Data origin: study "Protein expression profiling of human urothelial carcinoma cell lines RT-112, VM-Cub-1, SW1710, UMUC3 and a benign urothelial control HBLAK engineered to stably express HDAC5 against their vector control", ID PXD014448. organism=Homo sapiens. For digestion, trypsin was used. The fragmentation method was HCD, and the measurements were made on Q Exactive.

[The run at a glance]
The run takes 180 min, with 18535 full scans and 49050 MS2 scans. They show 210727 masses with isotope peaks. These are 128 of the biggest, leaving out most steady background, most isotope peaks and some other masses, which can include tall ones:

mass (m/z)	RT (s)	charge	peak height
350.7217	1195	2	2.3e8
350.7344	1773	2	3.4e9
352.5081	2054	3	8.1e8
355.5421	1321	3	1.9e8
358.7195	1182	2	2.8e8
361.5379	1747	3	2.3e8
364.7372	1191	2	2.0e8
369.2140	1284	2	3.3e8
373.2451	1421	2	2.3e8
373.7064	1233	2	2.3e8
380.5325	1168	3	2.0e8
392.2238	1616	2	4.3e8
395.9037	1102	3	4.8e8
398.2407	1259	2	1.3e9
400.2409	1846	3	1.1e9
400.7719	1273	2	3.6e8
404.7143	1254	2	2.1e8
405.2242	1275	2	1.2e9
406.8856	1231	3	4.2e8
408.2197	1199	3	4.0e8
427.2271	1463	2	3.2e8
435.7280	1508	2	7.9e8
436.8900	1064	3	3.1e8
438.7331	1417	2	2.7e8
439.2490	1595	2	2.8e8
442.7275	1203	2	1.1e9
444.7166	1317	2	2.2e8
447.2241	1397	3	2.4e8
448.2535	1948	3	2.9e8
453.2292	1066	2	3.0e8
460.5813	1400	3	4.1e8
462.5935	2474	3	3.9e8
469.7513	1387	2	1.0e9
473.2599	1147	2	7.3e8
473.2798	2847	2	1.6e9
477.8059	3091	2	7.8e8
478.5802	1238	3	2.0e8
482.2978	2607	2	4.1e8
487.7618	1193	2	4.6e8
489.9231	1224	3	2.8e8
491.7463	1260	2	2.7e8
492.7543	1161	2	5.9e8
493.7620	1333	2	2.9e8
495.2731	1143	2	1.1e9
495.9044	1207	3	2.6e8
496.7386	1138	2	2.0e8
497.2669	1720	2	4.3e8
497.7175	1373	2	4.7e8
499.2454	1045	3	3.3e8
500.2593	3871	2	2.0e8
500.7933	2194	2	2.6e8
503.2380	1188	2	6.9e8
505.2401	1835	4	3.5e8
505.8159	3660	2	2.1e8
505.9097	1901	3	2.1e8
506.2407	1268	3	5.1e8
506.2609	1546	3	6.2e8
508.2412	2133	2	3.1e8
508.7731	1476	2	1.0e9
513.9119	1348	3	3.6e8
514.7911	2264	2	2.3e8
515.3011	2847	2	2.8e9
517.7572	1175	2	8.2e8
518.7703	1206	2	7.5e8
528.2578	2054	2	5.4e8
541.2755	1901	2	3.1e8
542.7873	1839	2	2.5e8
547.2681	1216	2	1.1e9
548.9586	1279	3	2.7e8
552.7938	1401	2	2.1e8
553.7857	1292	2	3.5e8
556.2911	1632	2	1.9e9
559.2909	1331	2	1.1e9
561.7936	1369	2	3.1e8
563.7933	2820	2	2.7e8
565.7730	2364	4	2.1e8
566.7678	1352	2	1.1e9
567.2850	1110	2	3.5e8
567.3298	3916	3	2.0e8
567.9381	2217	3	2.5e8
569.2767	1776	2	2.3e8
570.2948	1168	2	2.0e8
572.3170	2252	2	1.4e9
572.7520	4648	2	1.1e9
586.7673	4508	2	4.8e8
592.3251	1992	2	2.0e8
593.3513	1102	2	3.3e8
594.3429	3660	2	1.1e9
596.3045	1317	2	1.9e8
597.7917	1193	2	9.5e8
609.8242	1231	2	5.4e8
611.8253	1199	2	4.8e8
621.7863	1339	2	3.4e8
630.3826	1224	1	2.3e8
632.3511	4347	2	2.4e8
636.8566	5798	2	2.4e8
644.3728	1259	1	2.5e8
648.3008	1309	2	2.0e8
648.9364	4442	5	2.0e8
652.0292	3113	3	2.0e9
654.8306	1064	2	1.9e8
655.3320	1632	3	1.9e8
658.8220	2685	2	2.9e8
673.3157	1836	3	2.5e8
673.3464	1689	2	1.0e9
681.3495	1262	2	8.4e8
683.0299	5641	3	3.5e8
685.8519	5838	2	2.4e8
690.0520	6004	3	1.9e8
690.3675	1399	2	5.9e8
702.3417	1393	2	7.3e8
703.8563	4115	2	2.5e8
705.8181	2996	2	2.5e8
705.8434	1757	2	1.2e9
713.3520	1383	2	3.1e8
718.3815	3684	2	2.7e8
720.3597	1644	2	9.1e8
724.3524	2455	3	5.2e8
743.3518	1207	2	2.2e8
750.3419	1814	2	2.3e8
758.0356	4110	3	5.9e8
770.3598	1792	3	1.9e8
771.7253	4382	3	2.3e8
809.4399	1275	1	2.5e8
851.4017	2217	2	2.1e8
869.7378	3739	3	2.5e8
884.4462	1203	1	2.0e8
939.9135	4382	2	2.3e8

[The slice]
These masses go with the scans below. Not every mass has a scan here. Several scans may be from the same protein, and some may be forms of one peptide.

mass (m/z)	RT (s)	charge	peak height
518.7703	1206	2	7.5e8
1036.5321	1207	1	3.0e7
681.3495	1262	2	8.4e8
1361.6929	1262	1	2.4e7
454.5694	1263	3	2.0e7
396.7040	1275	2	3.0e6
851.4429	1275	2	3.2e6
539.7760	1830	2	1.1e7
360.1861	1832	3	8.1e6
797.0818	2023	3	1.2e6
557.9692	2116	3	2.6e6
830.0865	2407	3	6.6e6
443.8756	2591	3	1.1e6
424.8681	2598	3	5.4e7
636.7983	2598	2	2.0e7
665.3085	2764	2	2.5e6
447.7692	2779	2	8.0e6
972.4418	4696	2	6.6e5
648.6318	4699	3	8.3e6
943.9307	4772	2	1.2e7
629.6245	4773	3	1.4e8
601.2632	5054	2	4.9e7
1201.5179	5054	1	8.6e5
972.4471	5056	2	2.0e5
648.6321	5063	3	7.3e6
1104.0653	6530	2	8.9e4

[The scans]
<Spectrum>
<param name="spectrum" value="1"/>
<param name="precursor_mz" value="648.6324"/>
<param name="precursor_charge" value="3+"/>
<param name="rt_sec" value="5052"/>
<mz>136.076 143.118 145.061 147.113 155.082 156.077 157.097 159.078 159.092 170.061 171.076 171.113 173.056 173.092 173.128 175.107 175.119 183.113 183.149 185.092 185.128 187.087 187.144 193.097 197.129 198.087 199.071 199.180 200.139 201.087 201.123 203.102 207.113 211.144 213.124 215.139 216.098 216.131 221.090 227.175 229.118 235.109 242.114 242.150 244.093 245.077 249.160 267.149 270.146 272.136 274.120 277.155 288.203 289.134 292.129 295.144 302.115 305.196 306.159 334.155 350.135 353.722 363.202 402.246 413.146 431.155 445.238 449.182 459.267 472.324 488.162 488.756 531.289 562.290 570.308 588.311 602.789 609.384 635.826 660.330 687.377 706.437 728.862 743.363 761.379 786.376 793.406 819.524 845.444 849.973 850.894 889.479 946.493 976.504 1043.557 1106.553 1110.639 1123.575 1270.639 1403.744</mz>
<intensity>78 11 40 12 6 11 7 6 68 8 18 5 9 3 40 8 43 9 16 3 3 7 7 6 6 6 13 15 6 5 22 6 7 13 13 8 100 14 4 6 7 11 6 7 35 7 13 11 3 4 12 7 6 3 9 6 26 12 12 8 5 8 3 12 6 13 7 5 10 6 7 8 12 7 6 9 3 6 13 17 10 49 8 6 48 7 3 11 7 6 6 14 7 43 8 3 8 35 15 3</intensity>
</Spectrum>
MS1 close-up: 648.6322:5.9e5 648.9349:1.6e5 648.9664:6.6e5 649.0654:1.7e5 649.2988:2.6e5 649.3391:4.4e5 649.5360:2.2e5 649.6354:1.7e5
Possible sequences:
- [Carbamidomethyl]-DAEDWFFSKTEELNR, 0.85
What each peak is: 175.119 = y1, 402.246 = y3, 531.289 = y4, 660.330 = y5, 761.379 = y6, 889.479 = y7, 445.238 = y7 2+, 976.504 = y8, 488.756 = y8 2+, 1123.575 = y9, 562.290 = y9 2+, 1270.639 = y10, 635.826 = y10 2+, 728.862 = y11 2+, 786.376 = y12 2+, 850.894 = y13 2+, 173.056 = b1, 244.093 = b2, 488.162 = b4, 272.136 = y2-NH3, 743.363 = y6-H2O, 1106.553 = y9-NH3, 145.061 = a1, 216.098 = a2, 173.092 = internal-AE-CO, 201.087 = internal-AE, 207.113 = internal-FS-CO, 235.109 = internal-FS, 245.077 = internal-ED, 267.149 = internal-FF-CO, 274.120 = internal-DW-CO, 295.144 = internal-FF, 302.115 = internal-DW, 306.159 = internal-WF-CO, 334.155 = internal-WF, 363.202 = internal-FSK, 413.146 = internal-EDW-H2O, 431.155 = internal-EDW, 449.182 = internal-DWF, 159.092 = immonium W

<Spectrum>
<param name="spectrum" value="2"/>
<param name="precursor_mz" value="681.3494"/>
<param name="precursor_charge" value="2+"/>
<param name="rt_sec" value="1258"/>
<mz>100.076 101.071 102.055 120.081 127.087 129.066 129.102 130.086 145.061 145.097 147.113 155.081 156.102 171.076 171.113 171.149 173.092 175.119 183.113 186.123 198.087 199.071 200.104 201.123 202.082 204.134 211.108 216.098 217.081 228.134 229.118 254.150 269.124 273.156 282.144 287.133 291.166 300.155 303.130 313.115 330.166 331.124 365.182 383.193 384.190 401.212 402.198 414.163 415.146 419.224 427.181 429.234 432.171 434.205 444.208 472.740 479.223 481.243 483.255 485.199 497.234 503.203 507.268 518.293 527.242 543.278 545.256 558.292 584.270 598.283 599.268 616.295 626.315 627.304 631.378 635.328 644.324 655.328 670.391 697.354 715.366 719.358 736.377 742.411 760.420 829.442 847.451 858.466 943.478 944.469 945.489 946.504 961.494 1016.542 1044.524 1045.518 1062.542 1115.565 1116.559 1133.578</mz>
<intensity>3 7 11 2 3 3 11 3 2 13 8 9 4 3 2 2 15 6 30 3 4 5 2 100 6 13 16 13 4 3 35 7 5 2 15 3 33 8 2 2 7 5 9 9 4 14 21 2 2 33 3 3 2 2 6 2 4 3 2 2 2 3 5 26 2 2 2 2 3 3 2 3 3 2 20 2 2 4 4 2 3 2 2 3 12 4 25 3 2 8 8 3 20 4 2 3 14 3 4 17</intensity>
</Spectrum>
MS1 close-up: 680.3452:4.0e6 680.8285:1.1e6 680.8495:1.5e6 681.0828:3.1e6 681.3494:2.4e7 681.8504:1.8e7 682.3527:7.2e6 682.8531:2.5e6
Possible sequences:
- EVATNSELVQSGK, 0.99
What each peak is: 147.113 = y1, 204.134 = y2, 291.166 = y3, 419.224 = y4, 518.293 = y5, 631.378 = y6, 760.420 = y7, 847.451 = y8, 961.494 = y9, 1062.542 = y10, 1133.578 = y11, 229.118 = b2, 300.155 = b3, 943.478 = b9, 129.102 = y1-H2O, 130.086 = y1-NH3, 186.123 = y2-H2O, 273.156 = y3-H2O, 401.212 = y4-H2O, 402.198 = y4-NH3, 742.411 = y7-H2O, 829.442 = y8-H2O, 944.469 = y9-NH3, 472.740 = y9-NH3 2+, 1044.524 = y10-H2O, 1045.518 = y10-NH3, 1115.565 = y11-H2O, 1116.559 = y11-NH3, 558.292 = y11-H2O 2+, 211.108 = b2-H2O, 282.144 = b3-H2O, 383.193 = b4-H2O, 497.234 = b5-H2O, 584.270 = b6-H2O, 102.055 = a1, 201.123 = a2, 145.097 = internal-AT-CO, 155.081 = internal-AT-H2O, 171.113 = internal-VA, 173.092 = internal-AT, 199.071 = internal-SE-H2O, 202.082 = internal-NS, 217.081 = internal-SE, 228.134 = internal-VQ, 269.124 = internal-ATN-H2O, 287.133 = internal-ATN, 303.130 = internal-TNS, 313.115 = internal-NSE-H2O, 330.166 = internal-SEL, 331.124 = internal-NSE, 429.234 = internal-SELV, 432.171 = internal-TNSE, 444.208 = internal-NSEL, 101.071 = immonium Q
Another precursor seems to contribute: SGAQASSTPLSPTR/2 at m/z 680.35, with 145.061 = b2, 175.119 = y1, 216.098 = b3, 670.391 = y6, 858.466 = y8, 1016.542 = y10

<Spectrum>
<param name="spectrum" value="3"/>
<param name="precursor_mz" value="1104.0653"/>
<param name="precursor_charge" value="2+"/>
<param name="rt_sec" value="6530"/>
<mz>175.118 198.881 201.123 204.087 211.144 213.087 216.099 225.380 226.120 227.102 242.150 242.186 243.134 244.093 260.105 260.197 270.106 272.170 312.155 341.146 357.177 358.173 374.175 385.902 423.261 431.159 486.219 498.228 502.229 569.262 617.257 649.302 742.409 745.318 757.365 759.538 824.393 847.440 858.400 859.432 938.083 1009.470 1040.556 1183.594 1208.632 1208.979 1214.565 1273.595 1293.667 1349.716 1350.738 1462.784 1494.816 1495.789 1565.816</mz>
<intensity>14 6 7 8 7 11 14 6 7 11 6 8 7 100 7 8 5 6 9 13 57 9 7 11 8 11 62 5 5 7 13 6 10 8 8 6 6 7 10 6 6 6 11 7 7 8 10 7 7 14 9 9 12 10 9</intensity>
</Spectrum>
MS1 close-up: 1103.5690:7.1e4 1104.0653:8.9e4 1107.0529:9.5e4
Possible sequences:
- [Carbamidomethyl]-ADLEMQIENLKEELAYLK, 0.75
What each peak is: 260.197 = y2, 423.261 = y3, 1349.716 = y11, 244.093 = b2, 357.177 = b3, 486.219 = b4, 617.257 = b5, 745.318 = b6, 858.400 = b7, 1214.565 = b10, 242.186 = y2-H2O, 216.099 = a2, 242.150 = internal-QI, 243.134 = internal-LE, 260.105 = internal-MQ, 374.175 = internal-LEM, 502.229 = internal-LEMQ

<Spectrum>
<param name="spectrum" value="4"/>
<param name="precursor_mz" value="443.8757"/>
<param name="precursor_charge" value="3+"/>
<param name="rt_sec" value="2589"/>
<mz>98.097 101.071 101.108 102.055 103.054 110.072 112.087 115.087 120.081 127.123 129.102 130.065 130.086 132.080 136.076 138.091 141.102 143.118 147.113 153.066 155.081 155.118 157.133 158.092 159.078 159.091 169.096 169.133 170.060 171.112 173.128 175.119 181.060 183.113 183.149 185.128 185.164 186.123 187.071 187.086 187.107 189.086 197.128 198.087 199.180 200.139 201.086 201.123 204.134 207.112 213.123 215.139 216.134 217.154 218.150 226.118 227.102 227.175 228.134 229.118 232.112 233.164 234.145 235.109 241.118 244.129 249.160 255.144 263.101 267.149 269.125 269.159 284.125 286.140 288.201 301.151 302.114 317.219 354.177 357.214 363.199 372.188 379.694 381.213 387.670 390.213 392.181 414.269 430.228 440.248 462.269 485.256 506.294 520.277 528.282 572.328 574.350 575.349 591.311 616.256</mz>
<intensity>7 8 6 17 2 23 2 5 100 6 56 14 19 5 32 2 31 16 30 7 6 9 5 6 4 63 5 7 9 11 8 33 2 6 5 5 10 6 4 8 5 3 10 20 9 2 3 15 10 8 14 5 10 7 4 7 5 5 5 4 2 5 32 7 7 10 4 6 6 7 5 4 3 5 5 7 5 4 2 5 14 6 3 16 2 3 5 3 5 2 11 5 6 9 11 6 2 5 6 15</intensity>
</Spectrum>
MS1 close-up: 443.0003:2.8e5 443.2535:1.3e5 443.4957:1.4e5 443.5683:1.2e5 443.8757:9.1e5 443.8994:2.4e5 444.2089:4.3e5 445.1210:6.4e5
Possible sequences:
- [Carbamidomethyl]-KDAEDWFFSK, 0.65
- K[Carbamidomethyl]DAEDWFFSK, 0.05
Same sequence; the site is what is uncertain.
What each peak is, assuming the first: 147.113 = y1, 234.145 = y2, 381.213 = y3, 528.282 = y4, 186.123 = b1, 301.151 = b2, 372.188 = b3, 616.256 = b5, 129.102 = y1-H2O, 130.086 = y1-NH3, 216.134 = y2-H2O, 363.199 = y3-H2O, 284.125 = b2-NH3, 354.177 = b3-H2O, 101.108 = immonium K, 102.055 = immonium E, 120.081 = immonium F, 159.091 = immonium W

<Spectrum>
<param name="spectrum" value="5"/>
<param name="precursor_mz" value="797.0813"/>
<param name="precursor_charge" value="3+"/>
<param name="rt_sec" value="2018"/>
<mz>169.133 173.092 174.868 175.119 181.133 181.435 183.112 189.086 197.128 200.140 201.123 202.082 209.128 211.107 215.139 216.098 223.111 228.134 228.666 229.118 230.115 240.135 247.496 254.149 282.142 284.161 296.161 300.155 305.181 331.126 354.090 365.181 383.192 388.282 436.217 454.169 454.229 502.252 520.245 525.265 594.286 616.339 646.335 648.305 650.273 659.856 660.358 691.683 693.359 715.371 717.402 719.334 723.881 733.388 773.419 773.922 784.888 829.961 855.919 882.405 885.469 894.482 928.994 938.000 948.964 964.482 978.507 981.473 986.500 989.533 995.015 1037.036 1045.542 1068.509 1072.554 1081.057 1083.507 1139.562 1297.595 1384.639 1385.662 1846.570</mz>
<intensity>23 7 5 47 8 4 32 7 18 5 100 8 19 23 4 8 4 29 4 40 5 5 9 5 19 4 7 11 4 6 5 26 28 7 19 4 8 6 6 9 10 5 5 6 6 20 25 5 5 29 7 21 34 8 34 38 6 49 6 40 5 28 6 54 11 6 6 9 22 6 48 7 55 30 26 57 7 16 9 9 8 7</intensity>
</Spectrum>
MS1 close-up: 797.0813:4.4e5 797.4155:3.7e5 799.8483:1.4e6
Possible sequences:
- EVATNSELVQSGK[Carbamidomethyl]SEISELRR, 0.65
- EVATNSELVQSGKSEISE[Carbamidomethyl]LRR, 0.05
Same sequence; the site is what is uncertain.
What each peak is, assuming the first: 175.119 = y1, 989.533 = y8, 616.339 = y10 2+, 659.856 = y11 2+, 723.881 = y12 2+, 773.419 = y13 2+, 829.961 = y14 2+, 894.482 = y15 2+, 938.000 = y16 2+, 995.015 = y17 2+, 1045.542 = y18 2+, 1081.057 = y19 2+, 229.118 = b2, 300.155 = b3, 885.469 = y7-NH3, 715.371 = y12-NH3 2+, 928.994 = y16-H2O 2+, 986.500 = y17-NH3 2+, 1037.036 = y18-NH3 2+, 1072.554 = y19-NH3 2+, 211.107 = b2-H2O, 282.142 = b3-H2O, 383.192 = b4-H2O, 201.123 = a2, 173.092 = internal-AT, 200.140 = internal-VQ-CO, 202.082 = internal-NS, 216.098 = internal-TN, 228.134 = internal-VQ, 331.126 = internal-NSE, 660.358 = y11 2+ 13C, 773.922 = y13 2+ 13C

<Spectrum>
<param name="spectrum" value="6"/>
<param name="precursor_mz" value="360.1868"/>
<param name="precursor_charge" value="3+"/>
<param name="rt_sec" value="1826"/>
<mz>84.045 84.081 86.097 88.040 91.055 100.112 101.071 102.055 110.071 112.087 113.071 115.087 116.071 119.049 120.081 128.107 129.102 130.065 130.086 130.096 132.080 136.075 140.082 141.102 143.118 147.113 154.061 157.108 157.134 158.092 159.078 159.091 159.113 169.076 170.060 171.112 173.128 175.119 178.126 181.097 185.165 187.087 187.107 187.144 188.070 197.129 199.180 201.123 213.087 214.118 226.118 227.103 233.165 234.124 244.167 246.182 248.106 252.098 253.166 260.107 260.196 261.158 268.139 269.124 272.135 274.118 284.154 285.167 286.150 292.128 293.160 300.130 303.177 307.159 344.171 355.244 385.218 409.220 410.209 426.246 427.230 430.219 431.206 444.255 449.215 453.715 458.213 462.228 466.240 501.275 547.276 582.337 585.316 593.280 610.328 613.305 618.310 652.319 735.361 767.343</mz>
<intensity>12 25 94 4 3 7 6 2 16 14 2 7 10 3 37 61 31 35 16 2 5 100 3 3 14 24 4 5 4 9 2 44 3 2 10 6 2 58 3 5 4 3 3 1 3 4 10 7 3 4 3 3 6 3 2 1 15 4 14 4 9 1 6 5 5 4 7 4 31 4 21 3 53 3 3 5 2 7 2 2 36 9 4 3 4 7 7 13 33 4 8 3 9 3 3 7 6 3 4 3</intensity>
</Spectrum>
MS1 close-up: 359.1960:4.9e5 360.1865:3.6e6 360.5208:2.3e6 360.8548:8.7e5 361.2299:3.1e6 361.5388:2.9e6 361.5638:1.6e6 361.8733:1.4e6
Possible sequences:
- [Acetyl]-IRDWYQR, 0.90
What each peak is: 175.119 = y1, 303.177 = y2, 466.240 = y3, 652.319 = y4, 767.343 = y5, 462.228 = y6 2+, 427.230 = b3, 214.118 = b3 2+, 613.305 = b4, 307.159 = b4 2+, 157.108 = y1-H2O, 158.092 = y1-NH3, 285.167 = y2-H2O, 286.150 = y2-NH3, 449.215 = y3-NH3, 453.715 = y6-NH3 2+, 409.220 = b3-H2O, 128.107 = a1, 585.316 = a4, 272.135 = internal-RD, 292.128 = internal-YQ, 458.213 = internal-RDW, 84.045 = immonium Q-NH3, 86.097 = immonium L/I, 88.040 = immonium D, 101.071 = immonium Q, 112.087 = immonium R-NH3, 136.075 = immonium Y, 159.091 = immonium W

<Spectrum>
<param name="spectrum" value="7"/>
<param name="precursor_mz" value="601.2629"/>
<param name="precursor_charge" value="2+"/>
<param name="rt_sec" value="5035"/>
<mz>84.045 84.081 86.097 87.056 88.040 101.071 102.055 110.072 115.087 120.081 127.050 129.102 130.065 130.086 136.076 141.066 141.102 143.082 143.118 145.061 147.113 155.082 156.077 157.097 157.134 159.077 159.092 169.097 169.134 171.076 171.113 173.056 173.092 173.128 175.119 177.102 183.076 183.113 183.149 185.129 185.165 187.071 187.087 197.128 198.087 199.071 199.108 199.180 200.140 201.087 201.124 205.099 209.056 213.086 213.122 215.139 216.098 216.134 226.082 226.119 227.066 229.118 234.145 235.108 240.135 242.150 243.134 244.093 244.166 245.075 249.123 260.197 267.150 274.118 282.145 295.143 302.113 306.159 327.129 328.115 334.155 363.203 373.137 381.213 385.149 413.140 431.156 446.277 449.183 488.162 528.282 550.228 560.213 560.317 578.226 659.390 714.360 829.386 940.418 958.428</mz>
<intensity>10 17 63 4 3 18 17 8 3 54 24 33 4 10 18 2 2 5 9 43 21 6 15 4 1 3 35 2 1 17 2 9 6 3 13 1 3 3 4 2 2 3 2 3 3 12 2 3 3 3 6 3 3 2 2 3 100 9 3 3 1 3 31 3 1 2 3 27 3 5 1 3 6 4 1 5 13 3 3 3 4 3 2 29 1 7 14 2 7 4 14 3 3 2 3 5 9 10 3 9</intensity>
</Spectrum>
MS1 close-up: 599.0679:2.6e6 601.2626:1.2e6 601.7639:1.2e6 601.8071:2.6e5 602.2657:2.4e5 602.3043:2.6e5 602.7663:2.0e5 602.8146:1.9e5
Relative to scan 1, the neutral mass is about 742.36 Da lighter. Recurring here: that scan's b1, b2 and b4. Shifted by that mass: scan 1's y7 to 147.113 (y1 here), y8 to 234.145 (y2 here), y9 to 381.213 (y3 here), y10 to 528.282 (y4 here).
Possible sequences:
- [Carbamidomethyl]-DAEDWFFSK, 0.85
What each peak is: 147.113 = y1, 234.145 = y2, 381.213 = y3, 528.282 = y4, 714.360 = y5, 829.386 = y6, 958.428 = y7, 173.056 = b1, 244.093 = b2, 373.137 = b3, 488.162 = b4, 129.102 = y1-H2O, 130.086 = y1-NH3, 216.134 = y2-H2O, 363.203 = y3-H2O, 940.418 = y7-H2O, 226.082 = b2-H2O, 145.061 = a1, 216.098 = a2, 173.092 = internal-AE-CO, 183.076 = internal-AE-H2O, 201.087 = internal-AE, 227.066 = internal-ED-H2O, 235.108 = internal-FS, 245.075 = internal-ED, 267.150 = internal-FF-CO, 274.118 = internal-DW-CO, 295.143 = internal-FF, 302.113 = internal-DW, 306.159 = internal-WF-CO, 334.155 = internal-WF, 431.156 = internal-EDW, 449.183 = internal-DWF, 578.226 = internal-EDWF, 84.045 = immonium E-H2O, 84.081 = immonium K-NH3, 88.040 = immonium D, 102.055 = immonium E, 120.081 = immonium F, 159.092 = immonium W

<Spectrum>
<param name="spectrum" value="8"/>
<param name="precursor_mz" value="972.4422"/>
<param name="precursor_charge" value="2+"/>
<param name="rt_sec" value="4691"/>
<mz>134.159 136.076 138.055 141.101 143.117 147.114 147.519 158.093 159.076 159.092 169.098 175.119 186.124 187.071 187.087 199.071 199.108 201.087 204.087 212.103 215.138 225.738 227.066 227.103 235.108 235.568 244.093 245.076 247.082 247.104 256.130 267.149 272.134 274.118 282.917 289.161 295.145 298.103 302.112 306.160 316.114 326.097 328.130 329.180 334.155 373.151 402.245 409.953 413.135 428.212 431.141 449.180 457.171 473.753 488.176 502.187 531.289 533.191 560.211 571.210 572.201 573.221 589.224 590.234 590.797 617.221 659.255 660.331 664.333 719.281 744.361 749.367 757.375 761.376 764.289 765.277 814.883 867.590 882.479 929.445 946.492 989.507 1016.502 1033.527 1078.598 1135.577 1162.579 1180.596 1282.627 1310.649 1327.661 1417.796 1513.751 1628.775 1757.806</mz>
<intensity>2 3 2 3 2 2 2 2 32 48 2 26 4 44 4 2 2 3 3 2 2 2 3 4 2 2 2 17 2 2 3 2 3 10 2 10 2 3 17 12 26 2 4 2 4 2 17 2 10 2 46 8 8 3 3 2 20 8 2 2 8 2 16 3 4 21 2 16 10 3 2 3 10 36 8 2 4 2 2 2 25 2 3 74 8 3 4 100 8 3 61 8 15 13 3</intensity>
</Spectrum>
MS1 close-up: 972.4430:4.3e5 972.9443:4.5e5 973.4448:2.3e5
The same neutral mass as scan 1, at another charge, but 6 min earlier. A modification may sit on another residue here, which would move the fragments between the two sites. Shared peaks include that scan's y1, y3, y4, y5 and y6.
Possible sequences:
- DAEDWFFSK[Carbamidomethyl]TEELNR, 0.90
What each peak is: 175.119 = y1, 289.161 = y2, 402.245 = y3, 531.289 = y4, 660.331 = y5, 761.376 = y6, 946.492 = y7, 473.753 = y7 2+, 1033.527 = y8, 1180.596 = y9, 590.797 = y9 2+, 1327.661 = y10, 664.333 = y10 2+, 1513.751 = y11, 757.375 = y11 2+, 1628.775 = y12, 814.883 = y12 2+, 1757.806 = y13, 187.071 = b2, 316.114 = b3, 431.141 = b4, 617.221 = b5, 764.289 = b6, 158.093 = y1-NH3, 272.134 = y2-NH3, 1016.502 = y8-NH3, 1162.579 = y9-H2O, 1310.649 = y10-NH3, 298.103 = b3-H2O, 413.135 = b4-H2O, 159.076 = a2, 589.224 = a5, 201.087 = internal-AE, 227.066 = internal-ED-H2O, 235.108 = internal-FS, 245.076 = internal-ED, 267.149 = internal-FF-CO, 274.118 = internal-DW-CO, 295.145 = internal-FF, 302.112 = internal-DW, 306.160 = internal-WF-CO, 334.155 = internal-WF, 449.180 = internal-DWF, 159.092 = immonium W

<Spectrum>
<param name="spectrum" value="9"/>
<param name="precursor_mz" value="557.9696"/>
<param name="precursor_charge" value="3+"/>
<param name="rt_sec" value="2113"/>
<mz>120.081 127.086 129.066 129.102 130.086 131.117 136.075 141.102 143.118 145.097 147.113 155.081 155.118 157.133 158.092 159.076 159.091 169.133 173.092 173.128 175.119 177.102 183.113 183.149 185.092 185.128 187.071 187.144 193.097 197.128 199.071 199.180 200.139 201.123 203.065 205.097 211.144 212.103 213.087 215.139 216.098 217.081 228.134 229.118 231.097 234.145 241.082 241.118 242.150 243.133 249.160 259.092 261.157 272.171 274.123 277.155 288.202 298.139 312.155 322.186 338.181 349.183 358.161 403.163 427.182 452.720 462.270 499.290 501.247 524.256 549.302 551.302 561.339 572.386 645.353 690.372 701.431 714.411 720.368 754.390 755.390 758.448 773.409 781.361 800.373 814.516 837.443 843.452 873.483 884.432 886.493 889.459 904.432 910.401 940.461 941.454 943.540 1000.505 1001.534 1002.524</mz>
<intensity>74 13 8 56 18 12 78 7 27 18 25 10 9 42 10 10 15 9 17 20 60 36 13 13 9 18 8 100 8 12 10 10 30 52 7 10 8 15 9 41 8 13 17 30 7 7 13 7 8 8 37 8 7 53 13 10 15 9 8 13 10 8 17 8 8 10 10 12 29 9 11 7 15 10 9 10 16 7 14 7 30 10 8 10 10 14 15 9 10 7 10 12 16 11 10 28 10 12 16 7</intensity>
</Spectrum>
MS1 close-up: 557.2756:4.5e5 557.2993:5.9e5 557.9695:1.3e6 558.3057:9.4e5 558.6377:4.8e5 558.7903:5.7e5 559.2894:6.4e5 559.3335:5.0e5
Possible sequences:
- ALEEANTELEVK[Carbamidomethyl]IR, 0.40
What each peak is: 175.119 = y1, 288.202 = y2, 572.386 = y4, 701.431 = y5, 814.516 = y6, 185.128 = b2, 158.092 = y1-NH3, 157.133 = a2

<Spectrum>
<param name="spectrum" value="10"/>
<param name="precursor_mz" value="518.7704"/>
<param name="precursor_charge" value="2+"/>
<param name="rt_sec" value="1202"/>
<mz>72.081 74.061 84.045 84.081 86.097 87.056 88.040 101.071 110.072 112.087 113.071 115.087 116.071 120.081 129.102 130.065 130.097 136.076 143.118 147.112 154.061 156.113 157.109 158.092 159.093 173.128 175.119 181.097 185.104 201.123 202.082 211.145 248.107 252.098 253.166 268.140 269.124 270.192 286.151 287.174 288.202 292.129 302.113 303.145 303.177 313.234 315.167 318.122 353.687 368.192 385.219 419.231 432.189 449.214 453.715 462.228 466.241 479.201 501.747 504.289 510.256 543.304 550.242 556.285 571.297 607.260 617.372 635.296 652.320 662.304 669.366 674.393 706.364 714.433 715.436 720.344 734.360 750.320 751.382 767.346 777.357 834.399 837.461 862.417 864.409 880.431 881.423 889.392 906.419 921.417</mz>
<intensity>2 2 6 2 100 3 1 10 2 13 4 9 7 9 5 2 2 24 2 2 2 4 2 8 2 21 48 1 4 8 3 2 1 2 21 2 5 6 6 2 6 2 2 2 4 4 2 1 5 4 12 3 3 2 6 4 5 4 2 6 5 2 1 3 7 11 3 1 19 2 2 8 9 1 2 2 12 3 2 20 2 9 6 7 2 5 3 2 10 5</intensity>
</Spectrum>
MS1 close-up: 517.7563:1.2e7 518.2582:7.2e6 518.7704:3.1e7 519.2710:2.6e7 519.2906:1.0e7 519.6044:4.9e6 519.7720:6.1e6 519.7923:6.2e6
Relative to scan 6, the neutral mass is about 42.01 Da lighter. Recurring here: scan 6's y1, y2, y3, y4, y5 and y6 2+. Moved by the same mass, divided by the ion's charge: that scan's b3 to 385.219, b4 to 571.297, b4 2+ to 286.151.
Possible sequences:
- IRDWYQR, 0.99
What each peak is: 175.119 = y1, 303.177 = y2, 466.241 = y3, 652.320 = y4, 767.346 = y5, 462.228 = y6 2+, 270.192 = b2, 385.219 = b3, 571.297 = b4, 286.151 = b4 2+, 734.360 = b5, 862.417 = b6, 157.109 = y1-H2O, 158.092 = y1-NH3, 449.214 = y3-NH3, 635.296 = y4-NH3, 750.320 = y5-NH3, 906.419 = y6-NH3, 453.715 = y6-NH3 2+, 253.166 = b2-NH3, 368.192 = b3-NH3, 543.304 = a4, 706.364 = a5, 510.256 = parent-NH3 2+, 292.129 = internal-YQ, 302.113 = internal-DW, 84.045 = immonium Q-NH3, 86.097 = immonium L/I, 88.040 = immonium D, 101.071 = immonium Q, 112.087 = immonium R-NH3, 136.076 = immonium Y, 159.093 = immonium W
Another precursor seems to contribute: LSGGLGAGSC[Carbamidomethyl]R/2 at m/z 517.76, with 201.123 = b2, 315.167 = b4, 479.201 = y4, 550.242 = y5, 607.260 = y6, 720.344 = y7, 921.417 = y10

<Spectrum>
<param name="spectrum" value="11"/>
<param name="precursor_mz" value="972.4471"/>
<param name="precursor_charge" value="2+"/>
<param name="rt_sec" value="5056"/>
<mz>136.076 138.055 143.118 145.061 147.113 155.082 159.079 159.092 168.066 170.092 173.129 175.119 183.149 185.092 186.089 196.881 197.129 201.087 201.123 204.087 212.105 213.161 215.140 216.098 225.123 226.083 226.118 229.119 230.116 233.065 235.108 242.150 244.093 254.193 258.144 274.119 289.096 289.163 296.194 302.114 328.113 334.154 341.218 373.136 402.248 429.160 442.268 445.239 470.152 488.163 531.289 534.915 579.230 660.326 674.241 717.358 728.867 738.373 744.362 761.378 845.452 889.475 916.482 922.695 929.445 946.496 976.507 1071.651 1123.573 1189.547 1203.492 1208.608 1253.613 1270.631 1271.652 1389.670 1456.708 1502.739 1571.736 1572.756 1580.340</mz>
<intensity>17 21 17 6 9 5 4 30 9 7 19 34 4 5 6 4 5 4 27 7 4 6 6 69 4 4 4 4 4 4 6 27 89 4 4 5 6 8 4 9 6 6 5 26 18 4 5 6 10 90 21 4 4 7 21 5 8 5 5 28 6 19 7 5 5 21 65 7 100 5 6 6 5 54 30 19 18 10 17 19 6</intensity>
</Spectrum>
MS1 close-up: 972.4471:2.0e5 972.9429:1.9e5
Same neutral mass as scan 1, in a different charge state and at about the same time. Shared peaks include that scan's y5, y6, y7, y7 2+, y8, y9, y10 and y11 2+.
Possible sequences:
- [Carbamidomethyl]-DAEDWFFSKTEELNR, 0.75
What each peak is: 175.119 = y1, 289.163 = y2, 402.248 = y3, 531.289 = y4, 660.326 = y5, 761.378 = y6, 889.475 = y7, 445.239 = y7 2+, 976.507 = y8, 1123.573 = y9, 1270.631 = y10, 1456.708 = y11, 728.867 = y11 2+, 1571.736 = y12, 244.093 = b2, 373.136 = b3, 488.163 = b4, 674.241 = b5, 1253.613 = y10-NH3, 226.083 = b2-H2O, 470.152 = b4-H2O, 145.061 = a1, 216.098 = a2, 201.087 = internal-AE, 235.108 = internal-FS, 274.119 = internal-DW-CO, 302.114 = internal-DW, 334.154 = internal-WF, 159.092 = immonium W

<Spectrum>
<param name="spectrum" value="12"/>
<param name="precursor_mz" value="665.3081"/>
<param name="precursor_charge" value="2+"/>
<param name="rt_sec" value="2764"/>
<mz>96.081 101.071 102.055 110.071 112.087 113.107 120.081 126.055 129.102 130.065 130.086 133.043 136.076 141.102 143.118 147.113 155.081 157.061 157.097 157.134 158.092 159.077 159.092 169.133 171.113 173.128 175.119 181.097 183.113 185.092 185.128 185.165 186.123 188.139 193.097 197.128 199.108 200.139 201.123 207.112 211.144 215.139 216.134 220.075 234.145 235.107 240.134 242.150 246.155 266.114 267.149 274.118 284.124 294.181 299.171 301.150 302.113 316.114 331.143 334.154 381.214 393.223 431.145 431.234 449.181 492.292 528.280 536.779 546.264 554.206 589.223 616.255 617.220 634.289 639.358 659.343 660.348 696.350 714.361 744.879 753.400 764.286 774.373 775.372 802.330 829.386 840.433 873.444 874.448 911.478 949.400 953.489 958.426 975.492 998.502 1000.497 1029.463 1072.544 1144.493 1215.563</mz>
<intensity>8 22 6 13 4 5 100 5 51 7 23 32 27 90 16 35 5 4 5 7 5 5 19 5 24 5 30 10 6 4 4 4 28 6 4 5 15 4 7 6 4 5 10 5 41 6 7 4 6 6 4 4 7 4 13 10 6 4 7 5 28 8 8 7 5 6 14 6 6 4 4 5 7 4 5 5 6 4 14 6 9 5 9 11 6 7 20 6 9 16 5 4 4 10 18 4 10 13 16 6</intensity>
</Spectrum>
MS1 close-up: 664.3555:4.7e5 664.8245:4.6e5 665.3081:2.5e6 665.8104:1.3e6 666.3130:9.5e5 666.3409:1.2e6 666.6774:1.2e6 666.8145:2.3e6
Against scan 7, this peptide measures about 128.09 Da heavier. The peaks in common include scan 7's y1, y2, y3, y4, y5, y6 and y7. Shifted by that mass: that scan's b1 to 301.150 (b2 here), b4 to 616.255 (b5 here).
Possible sequences:
- [Carbamidomethyl]-KDAEDWFFSK, 0.75
- K[Carbamidomethyl]DAEDWFFSK, 0.10
Same sequence; the site is what is uncertain.
What each peak is, assuming the first: 147.113 = y1, 234.145 = y2, 381.214 = y3, 528.280 = y4, 714.361 = y5, 829.386 = y6, 958.426 = y7, 1029.463 = y8, 1144.493 = y9, 186.123 = b1, 301.150 = b2, 616.255 = b5, 802.330 = b6, 949.400 = b7, 129.102 = y1-H2O, 130.086 = y1-NH3, 216.134 = y2-H2O, 696.350 = y5-H2O, 284.124 = b2-NH3, 316.114 = internal-DAE, 449.181 = internal-DWF, 102.055 = immonium E, 120.081 = immonium F, 159.092 = immonium W

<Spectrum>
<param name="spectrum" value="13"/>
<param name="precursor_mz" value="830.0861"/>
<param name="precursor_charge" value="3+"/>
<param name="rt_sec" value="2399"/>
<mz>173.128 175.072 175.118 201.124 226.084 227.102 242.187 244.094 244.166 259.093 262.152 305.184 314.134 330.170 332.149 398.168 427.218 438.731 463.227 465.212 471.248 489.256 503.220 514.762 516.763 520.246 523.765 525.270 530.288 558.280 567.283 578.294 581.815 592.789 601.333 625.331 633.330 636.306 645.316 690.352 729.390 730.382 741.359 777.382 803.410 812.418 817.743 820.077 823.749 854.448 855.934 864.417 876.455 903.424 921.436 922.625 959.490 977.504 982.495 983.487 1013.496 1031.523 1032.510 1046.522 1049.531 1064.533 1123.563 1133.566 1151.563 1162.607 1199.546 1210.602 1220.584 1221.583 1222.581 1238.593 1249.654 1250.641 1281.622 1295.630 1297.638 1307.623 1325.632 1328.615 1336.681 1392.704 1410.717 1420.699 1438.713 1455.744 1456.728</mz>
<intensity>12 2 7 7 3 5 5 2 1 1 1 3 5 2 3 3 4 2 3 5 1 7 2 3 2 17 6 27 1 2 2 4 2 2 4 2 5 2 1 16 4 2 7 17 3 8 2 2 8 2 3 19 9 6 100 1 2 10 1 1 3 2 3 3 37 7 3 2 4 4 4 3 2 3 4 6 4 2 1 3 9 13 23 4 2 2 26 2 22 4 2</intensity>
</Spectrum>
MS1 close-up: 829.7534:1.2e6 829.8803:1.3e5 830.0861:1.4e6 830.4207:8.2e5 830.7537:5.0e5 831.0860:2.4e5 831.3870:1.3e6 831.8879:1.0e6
Possible sequences:
- [Carbamyl]-TTSIRQFTSSSSIKGSSGLGGGSSR, 0.85
What each peak is: 175.118 = y1, 262.152 = y2, 463.227 = y5, 520.246 = y6, 633.330 = y7, 690.352 = y8, 777.382 = y9, 864.417 = y10, 921.436 = y11, 1049.531 = y12, 525.270 = y12 2+, 1162.607 = y13, 581.815 = y13 2+, 1249.654 = y14, 625.331 = y14 2+, 1336.681 = y15, 730.382 = b6, 503.220 = y6-NH3, 903.424 = y11-H2O, 1031.523 = y12-H2O, 1032.510 = y12-NH3, 1221.583 = b11-H2O, 1222.581 = b11-NH3, 173.128 = internal-SI-CO, 175.072 = internal-SS, 201.124 = internal-SI, 242.187 = internal-IK

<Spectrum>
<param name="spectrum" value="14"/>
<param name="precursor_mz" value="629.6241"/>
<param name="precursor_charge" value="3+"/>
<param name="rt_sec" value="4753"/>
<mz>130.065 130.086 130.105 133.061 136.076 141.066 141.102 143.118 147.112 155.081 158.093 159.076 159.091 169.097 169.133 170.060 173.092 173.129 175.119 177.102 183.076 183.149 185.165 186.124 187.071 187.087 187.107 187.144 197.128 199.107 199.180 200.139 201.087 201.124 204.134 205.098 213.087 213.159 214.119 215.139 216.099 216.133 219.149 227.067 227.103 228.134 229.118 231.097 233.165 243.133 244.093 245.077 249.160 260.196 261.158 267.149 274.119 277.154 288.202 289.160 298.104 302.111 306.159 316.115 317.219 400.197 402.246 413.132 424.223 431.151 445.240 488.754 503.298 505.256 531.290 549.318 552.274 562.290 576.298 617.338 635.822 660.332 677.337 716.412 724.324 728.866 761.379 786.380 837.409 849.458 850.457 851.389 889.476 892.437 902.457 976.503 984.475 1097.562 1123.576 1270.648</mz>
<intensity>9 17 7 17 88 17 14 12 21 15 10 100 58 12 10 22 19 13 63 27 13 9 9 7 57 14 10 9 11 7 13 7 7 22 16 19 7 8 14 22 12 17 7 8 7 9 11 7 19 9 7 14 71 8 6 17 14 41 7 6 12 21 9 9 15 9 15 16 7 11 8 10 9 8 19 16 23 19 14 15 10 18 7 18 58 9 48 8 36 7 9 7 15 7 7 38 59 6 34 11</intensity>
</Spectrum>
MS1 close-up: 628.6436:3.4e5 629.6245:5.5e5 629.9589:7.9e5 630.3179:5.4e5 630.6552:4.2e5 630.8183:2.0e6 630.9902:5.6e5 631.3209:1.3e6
Against scan 8, this peptide measures about 57.02 Da lighter. The peaks in common include that scan's b2, b3, y1, y2, y3, y4, y5 and y6. Moved by the same mass, divided by the ion's charge: scan 8's y7 to 889.476, y7 2+ to 445.240, y8 to 976.503, y9 to 1123.576, y9 2+ to 562.290.
Possible sequences:
- DAEDWFFSKTEELNR, 0.99
What each peak is: 175.119 = y1, 289.160 = y2, 402.246 = y3, 531.290 = y4, 660.332 = y5, 761.379 = y6, 889.476 = y7, 445.240 = y7 2+, 976.503 = y8, 488.754 = y8 2+, 1123.576 = y9, 562.290 = y9 2+, 1270.648 = y10, 635.822 = y10 2+, 728.866 = y11 2+, 786.380 = y12 2+, 187.071 = b2, 316.115 = b3, 158.093 = y1-NH3, 298.104 = b3-H2O, 413.132 = b4-H2O, 159.076 = a2, 159.091 = immonium W

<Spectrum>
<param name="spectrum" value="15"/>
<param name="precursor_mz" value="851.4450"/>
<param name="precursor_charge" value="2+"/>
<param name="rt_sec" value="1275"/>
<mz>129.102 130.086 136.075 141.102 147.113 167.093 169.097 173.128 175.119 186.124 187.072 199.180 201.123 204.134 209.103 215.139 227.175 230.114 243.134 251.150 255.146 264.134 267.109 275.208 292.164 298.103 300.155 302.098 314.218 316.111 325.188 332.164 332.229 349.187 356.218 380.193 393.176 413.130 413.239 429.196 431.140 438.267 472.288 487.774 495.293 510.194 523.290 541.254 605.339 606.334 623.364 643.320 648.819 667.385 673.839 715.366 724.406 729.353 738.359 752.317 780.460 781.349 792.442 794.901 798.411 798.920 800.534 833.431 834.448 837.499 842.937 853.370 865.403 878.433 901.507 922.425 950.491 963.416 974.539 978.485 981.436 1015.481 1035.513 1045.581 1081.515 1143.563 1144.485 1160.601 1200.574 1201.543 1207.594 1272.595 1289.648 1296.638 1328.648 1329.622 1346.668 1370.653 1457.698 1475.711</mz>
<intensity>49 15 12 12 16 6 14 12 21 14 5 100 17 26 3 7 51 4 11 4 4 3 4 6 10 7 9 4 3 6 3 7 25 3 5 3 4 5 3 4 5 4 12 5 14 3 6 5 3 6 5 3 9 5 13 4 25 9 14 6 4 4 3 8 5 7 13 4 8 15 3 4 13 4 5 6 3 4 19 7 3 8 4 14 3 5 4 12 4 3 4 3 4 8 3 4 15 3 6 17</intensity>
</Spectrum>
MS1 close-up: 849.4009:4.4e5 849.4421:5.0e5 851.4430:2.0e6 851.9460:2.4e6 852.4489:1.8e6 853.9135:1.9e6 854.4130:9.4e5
Possible sequences:
- LLEGEDAHLTQYK[Carbamidomethyl]K, 0.75
What each peak is: 147.113 = y1, 332.229 = y2, 495.293 = y3, 974.539 = y7, 487.774 = y7 2+, 1045.581 = y8, 523.290 = y8 2+, 1160.601 = y9, 1289.648 = y10, 1346.668 = y11, 673.839 = y11 2+, 1475.711 = y12, 738.359 = y12 2+, 794.901 = y13 2+, 227.175 = b2, 356.218 = b3, 413.239 = b4, 865.403 = b8, 978.485 = b9, 1207.594 = b11, 1370.653 = b12, 129.102 = y1-H2O, 130.086 = y1-NH3, 314.218 = y2-H2O, 605.339 = y4-H2O, 1328.648 = y11-H2O, 1457.698 = y12-H2O, 729.353 = y12-H2O 2+, 199.180 = a2, 950.491 = a9, 842.937 = parent-NH3 2+, 187.072 = internal-EG, 209.103 = internal-AH, 215.139 = internal-LT, 230.114 = internal-TQ, 243.134 = internal-LE, 251.150 = internal-HL, 298.103 = internal-EGE-H2O, 300.155 = internal-LEG, 302.098 = internal-GED, 316.111 = internal-EGE, 349.187 = internal-YK[Carbamidomethyl], 393.176 = internal-TQY, 429.196 = internal-LEGE, 431.140 = internal-EGED, 136.075 = immonium Y

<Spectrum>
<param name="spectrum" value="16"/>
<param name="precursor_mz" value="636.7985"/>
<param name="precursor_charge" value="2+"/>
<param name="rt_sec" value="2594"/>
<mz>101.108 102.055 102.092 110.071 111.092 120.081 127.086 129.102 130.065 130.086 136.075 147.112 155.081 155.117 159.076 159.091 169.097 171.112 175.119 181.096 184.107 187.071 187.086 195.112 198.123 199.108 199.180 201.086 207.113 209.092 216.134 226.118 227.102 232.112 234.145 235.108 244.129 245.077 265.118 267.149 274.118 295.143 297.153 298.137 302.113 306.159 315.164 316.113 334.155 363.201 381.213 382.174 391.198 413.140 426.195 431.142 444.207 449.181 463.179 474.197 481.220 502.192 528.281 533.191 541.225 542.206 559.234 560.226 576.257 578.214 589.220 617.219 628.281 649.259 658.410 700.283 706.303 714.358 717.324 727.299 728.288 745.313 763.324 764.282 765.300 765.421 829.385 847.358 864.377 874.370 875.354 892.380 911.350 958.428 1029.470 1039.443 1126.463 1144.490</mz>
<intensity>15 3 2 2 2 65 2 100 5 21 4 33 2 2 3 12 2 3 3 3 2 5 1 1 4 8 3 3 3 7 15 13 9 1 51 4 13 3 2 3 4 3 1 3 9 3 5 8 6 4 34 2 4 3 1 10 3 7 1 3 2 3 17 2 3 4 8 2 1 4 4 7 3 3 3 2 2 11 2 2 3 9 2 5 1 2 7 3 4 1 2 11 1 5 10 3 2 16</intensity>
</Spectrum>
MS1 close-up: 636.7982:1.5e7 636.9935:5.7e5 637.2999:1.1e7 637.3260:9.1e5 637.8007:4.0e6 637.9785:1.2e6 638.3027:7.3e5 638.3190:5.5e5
Relative to scan 7, this peptide measures about 71.07 Da heavier. Recurring here: that scan's y1, y2, y3, y4, y5, y6 and y7. Shifted by that mass: scan 7's b1 to 244.129 (b2 here), b2 to 315.164 (b3 here), b3 to 444.207 (b4 here), b4 to 559.234 (b5 here).
Possible sequences:
- KDAEDWFFSK, 0.99
What each peak is: 147.112 = y1, 234.145 = y2, 381.213 = y3, 528.281 = y4, 714.358 = y5, 829.385 = y6, 958.428 = y7, 1029.470 = y8, 1144.490 = y9, 244.129 = b2, 315.164 = b3, 444.207 = b4, 559.234 = b5, 745.313 = b6, 892.380 = b7, 1039.443 = b8, 129.102 = y1-H2O, 130.086 = y1-NH3, 363.201 = y3-H2O, 226.118 = b2-H2O, 227.102 = b2-NH3, 297.153 = b3-H2O, 298.137 = b3-NH3, 426.195 = b4-H2O, 541.225 = b5-H2O, 542.206 = b5-NH3, 727.299 = b6-H2O, 728.288 = b6-NH3, 874.370 = b7-H2O, 875.354 = b7-NH3, 101.108 = a1, 216.134 = a2, 628.281 = parent-NH3 2+, 159.076 = internal-DA-CO, 187.071 = internal-DA, 201.086 = internal-AE, 207.113 = internal-FS-CO, 235.108 = internal-FS, 245.077 = internal-ED, 267.149 = internal-FF-CO, 274.118 = internal-DW-CO, 295.143 = internal-FF, 302.113 = internal-DW, 306.159 = internal-WF-CO, 316.113 = internal-DAE, 334.155 = internal-WF, 382.174 = internal-FFS, 431.142 = internal-DAED, 449.181 = internal-DWF, 481.220 = internal-WFF, 502.192 = internal-AEDW, 102.055 = immonium E, 120.081 = immonium F, 159.091 = immonium W

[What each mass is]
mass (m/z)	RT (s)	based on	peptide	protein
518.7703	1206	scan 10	IRDWYQR	KRT17 (or a close relative), a contaminant
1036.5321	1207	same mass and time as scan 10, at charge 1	IRDWYQR	KRT17 (or a close relative), a contaminant
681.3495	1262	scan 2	EVATNSELVQSGK	KRT17 (or a close relative), a contaminant
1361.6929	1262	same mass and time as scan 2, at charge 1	EVATNSELVQSGK	KRT17 (or a close relative), a contaminant
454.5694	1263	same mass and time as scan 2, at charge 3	EVATNSELVQSGK	KRT17 (or a close relative), a contaminant
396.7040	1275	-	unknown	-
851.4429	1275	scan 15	LLEGEDAHLTQYK[Carbamidomethyl]K (uncertain)	KRT17 (or a close relative), a contaminant, if the peptide is right
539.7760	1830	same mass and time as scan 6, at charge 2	[Acetyl]-IRDWYQR	KRT17 (or a close relative), a contaminant
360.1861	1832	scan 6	[Acetyl]-IRDWYQR	KRT17 (or a close relative), a contaminant
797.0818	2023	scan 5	EVATNSELVQSGK[Carbamidomethyl]SEISELRR (uncertain)	KRT17 (or a close relative), a contaminant, if the peptide is right
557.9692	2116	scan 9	ALEEANTELEVK[Carbamidomethyl]IR (only a guess)	KRT17 (or a close relative), a contaminant, if the peptide is right
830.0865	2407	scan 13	[Carbamyl]-TTSIRQFTSSSSIKGSSGLGGGSSR	KRT17 (or a close relative), a contaminant
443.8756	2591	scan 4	[Carbamidomethyl]-KDAEDWFFSK (uncertain)	KRT17 (or a close relative), a contaminant, if the peptide is right
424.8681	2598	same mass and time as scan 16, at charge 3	KDAEDWFFSK	KRT17 (or a close relative), a contaminant
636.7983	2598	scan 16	KDAEDWFFSK	KRT17 (or a close relative), a contaminant
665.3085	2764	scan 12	[Carbamidomethyl]-KDAEDWFFSK (site uncertain)	KRT17 (or a close relative), a contaminant
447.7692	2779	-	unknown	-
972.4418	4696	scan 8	DAEDWFFSK[Carbamidomethyl]TEELNR	KRT17 (or a close relative), a contaminant
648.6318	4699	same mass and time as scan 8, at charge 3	DAEDWFFSK[Carbamidomethyl]TEELNR	KRT17 (or a close relative), a contaminant
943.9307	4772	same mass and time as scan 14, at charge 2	DAEDWFFSKTEELNR	KRT17 (or a close relative), a contaminant
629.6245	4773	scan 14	DAEDWFFSKTEELNR	KRT17 (or a close relative), a contaminant
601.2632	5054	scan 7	[Carbamidomethyl]-DAEDWFFSK	KRT17 (or a close relative), a contaminant
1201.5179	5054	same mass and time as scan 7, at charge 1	[Carbamidomethyl]-DAEDWFFSK	KRT17 (or a close relative), a contaminant
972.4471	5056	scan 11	[Carbamidomethyl]-DAEDWFFSKTEELNR (uncertain)	KRT17 (or a close relative), a contaminant, if the peptide is right
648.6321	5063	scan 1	[Carbamidomethyl]-DAEDWFFSKTEELNR	KRT17 (or a close relative), a contaminant
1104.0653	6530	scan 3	[Carbamidomethyl]-ADLEMQIENLKEELAYLK (uncertain)	KRT17 (or a close relative), a contaminant, if the peptide is right

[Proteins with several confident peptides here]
- Scans 1, 2, 6, 7, 8, 10, 12, 13, 14 and 16: 6 peptides of Keratin, type I cytoskeletal 17 (KRT17, Q04695), a common contaminant. These scans cover residues 2-26, 116-122 and 269-297 of its 432 residues. 2 of the peptides could also come from a close relative. Scans 3, 4, 5, 9, 11 and 15 may belong here too.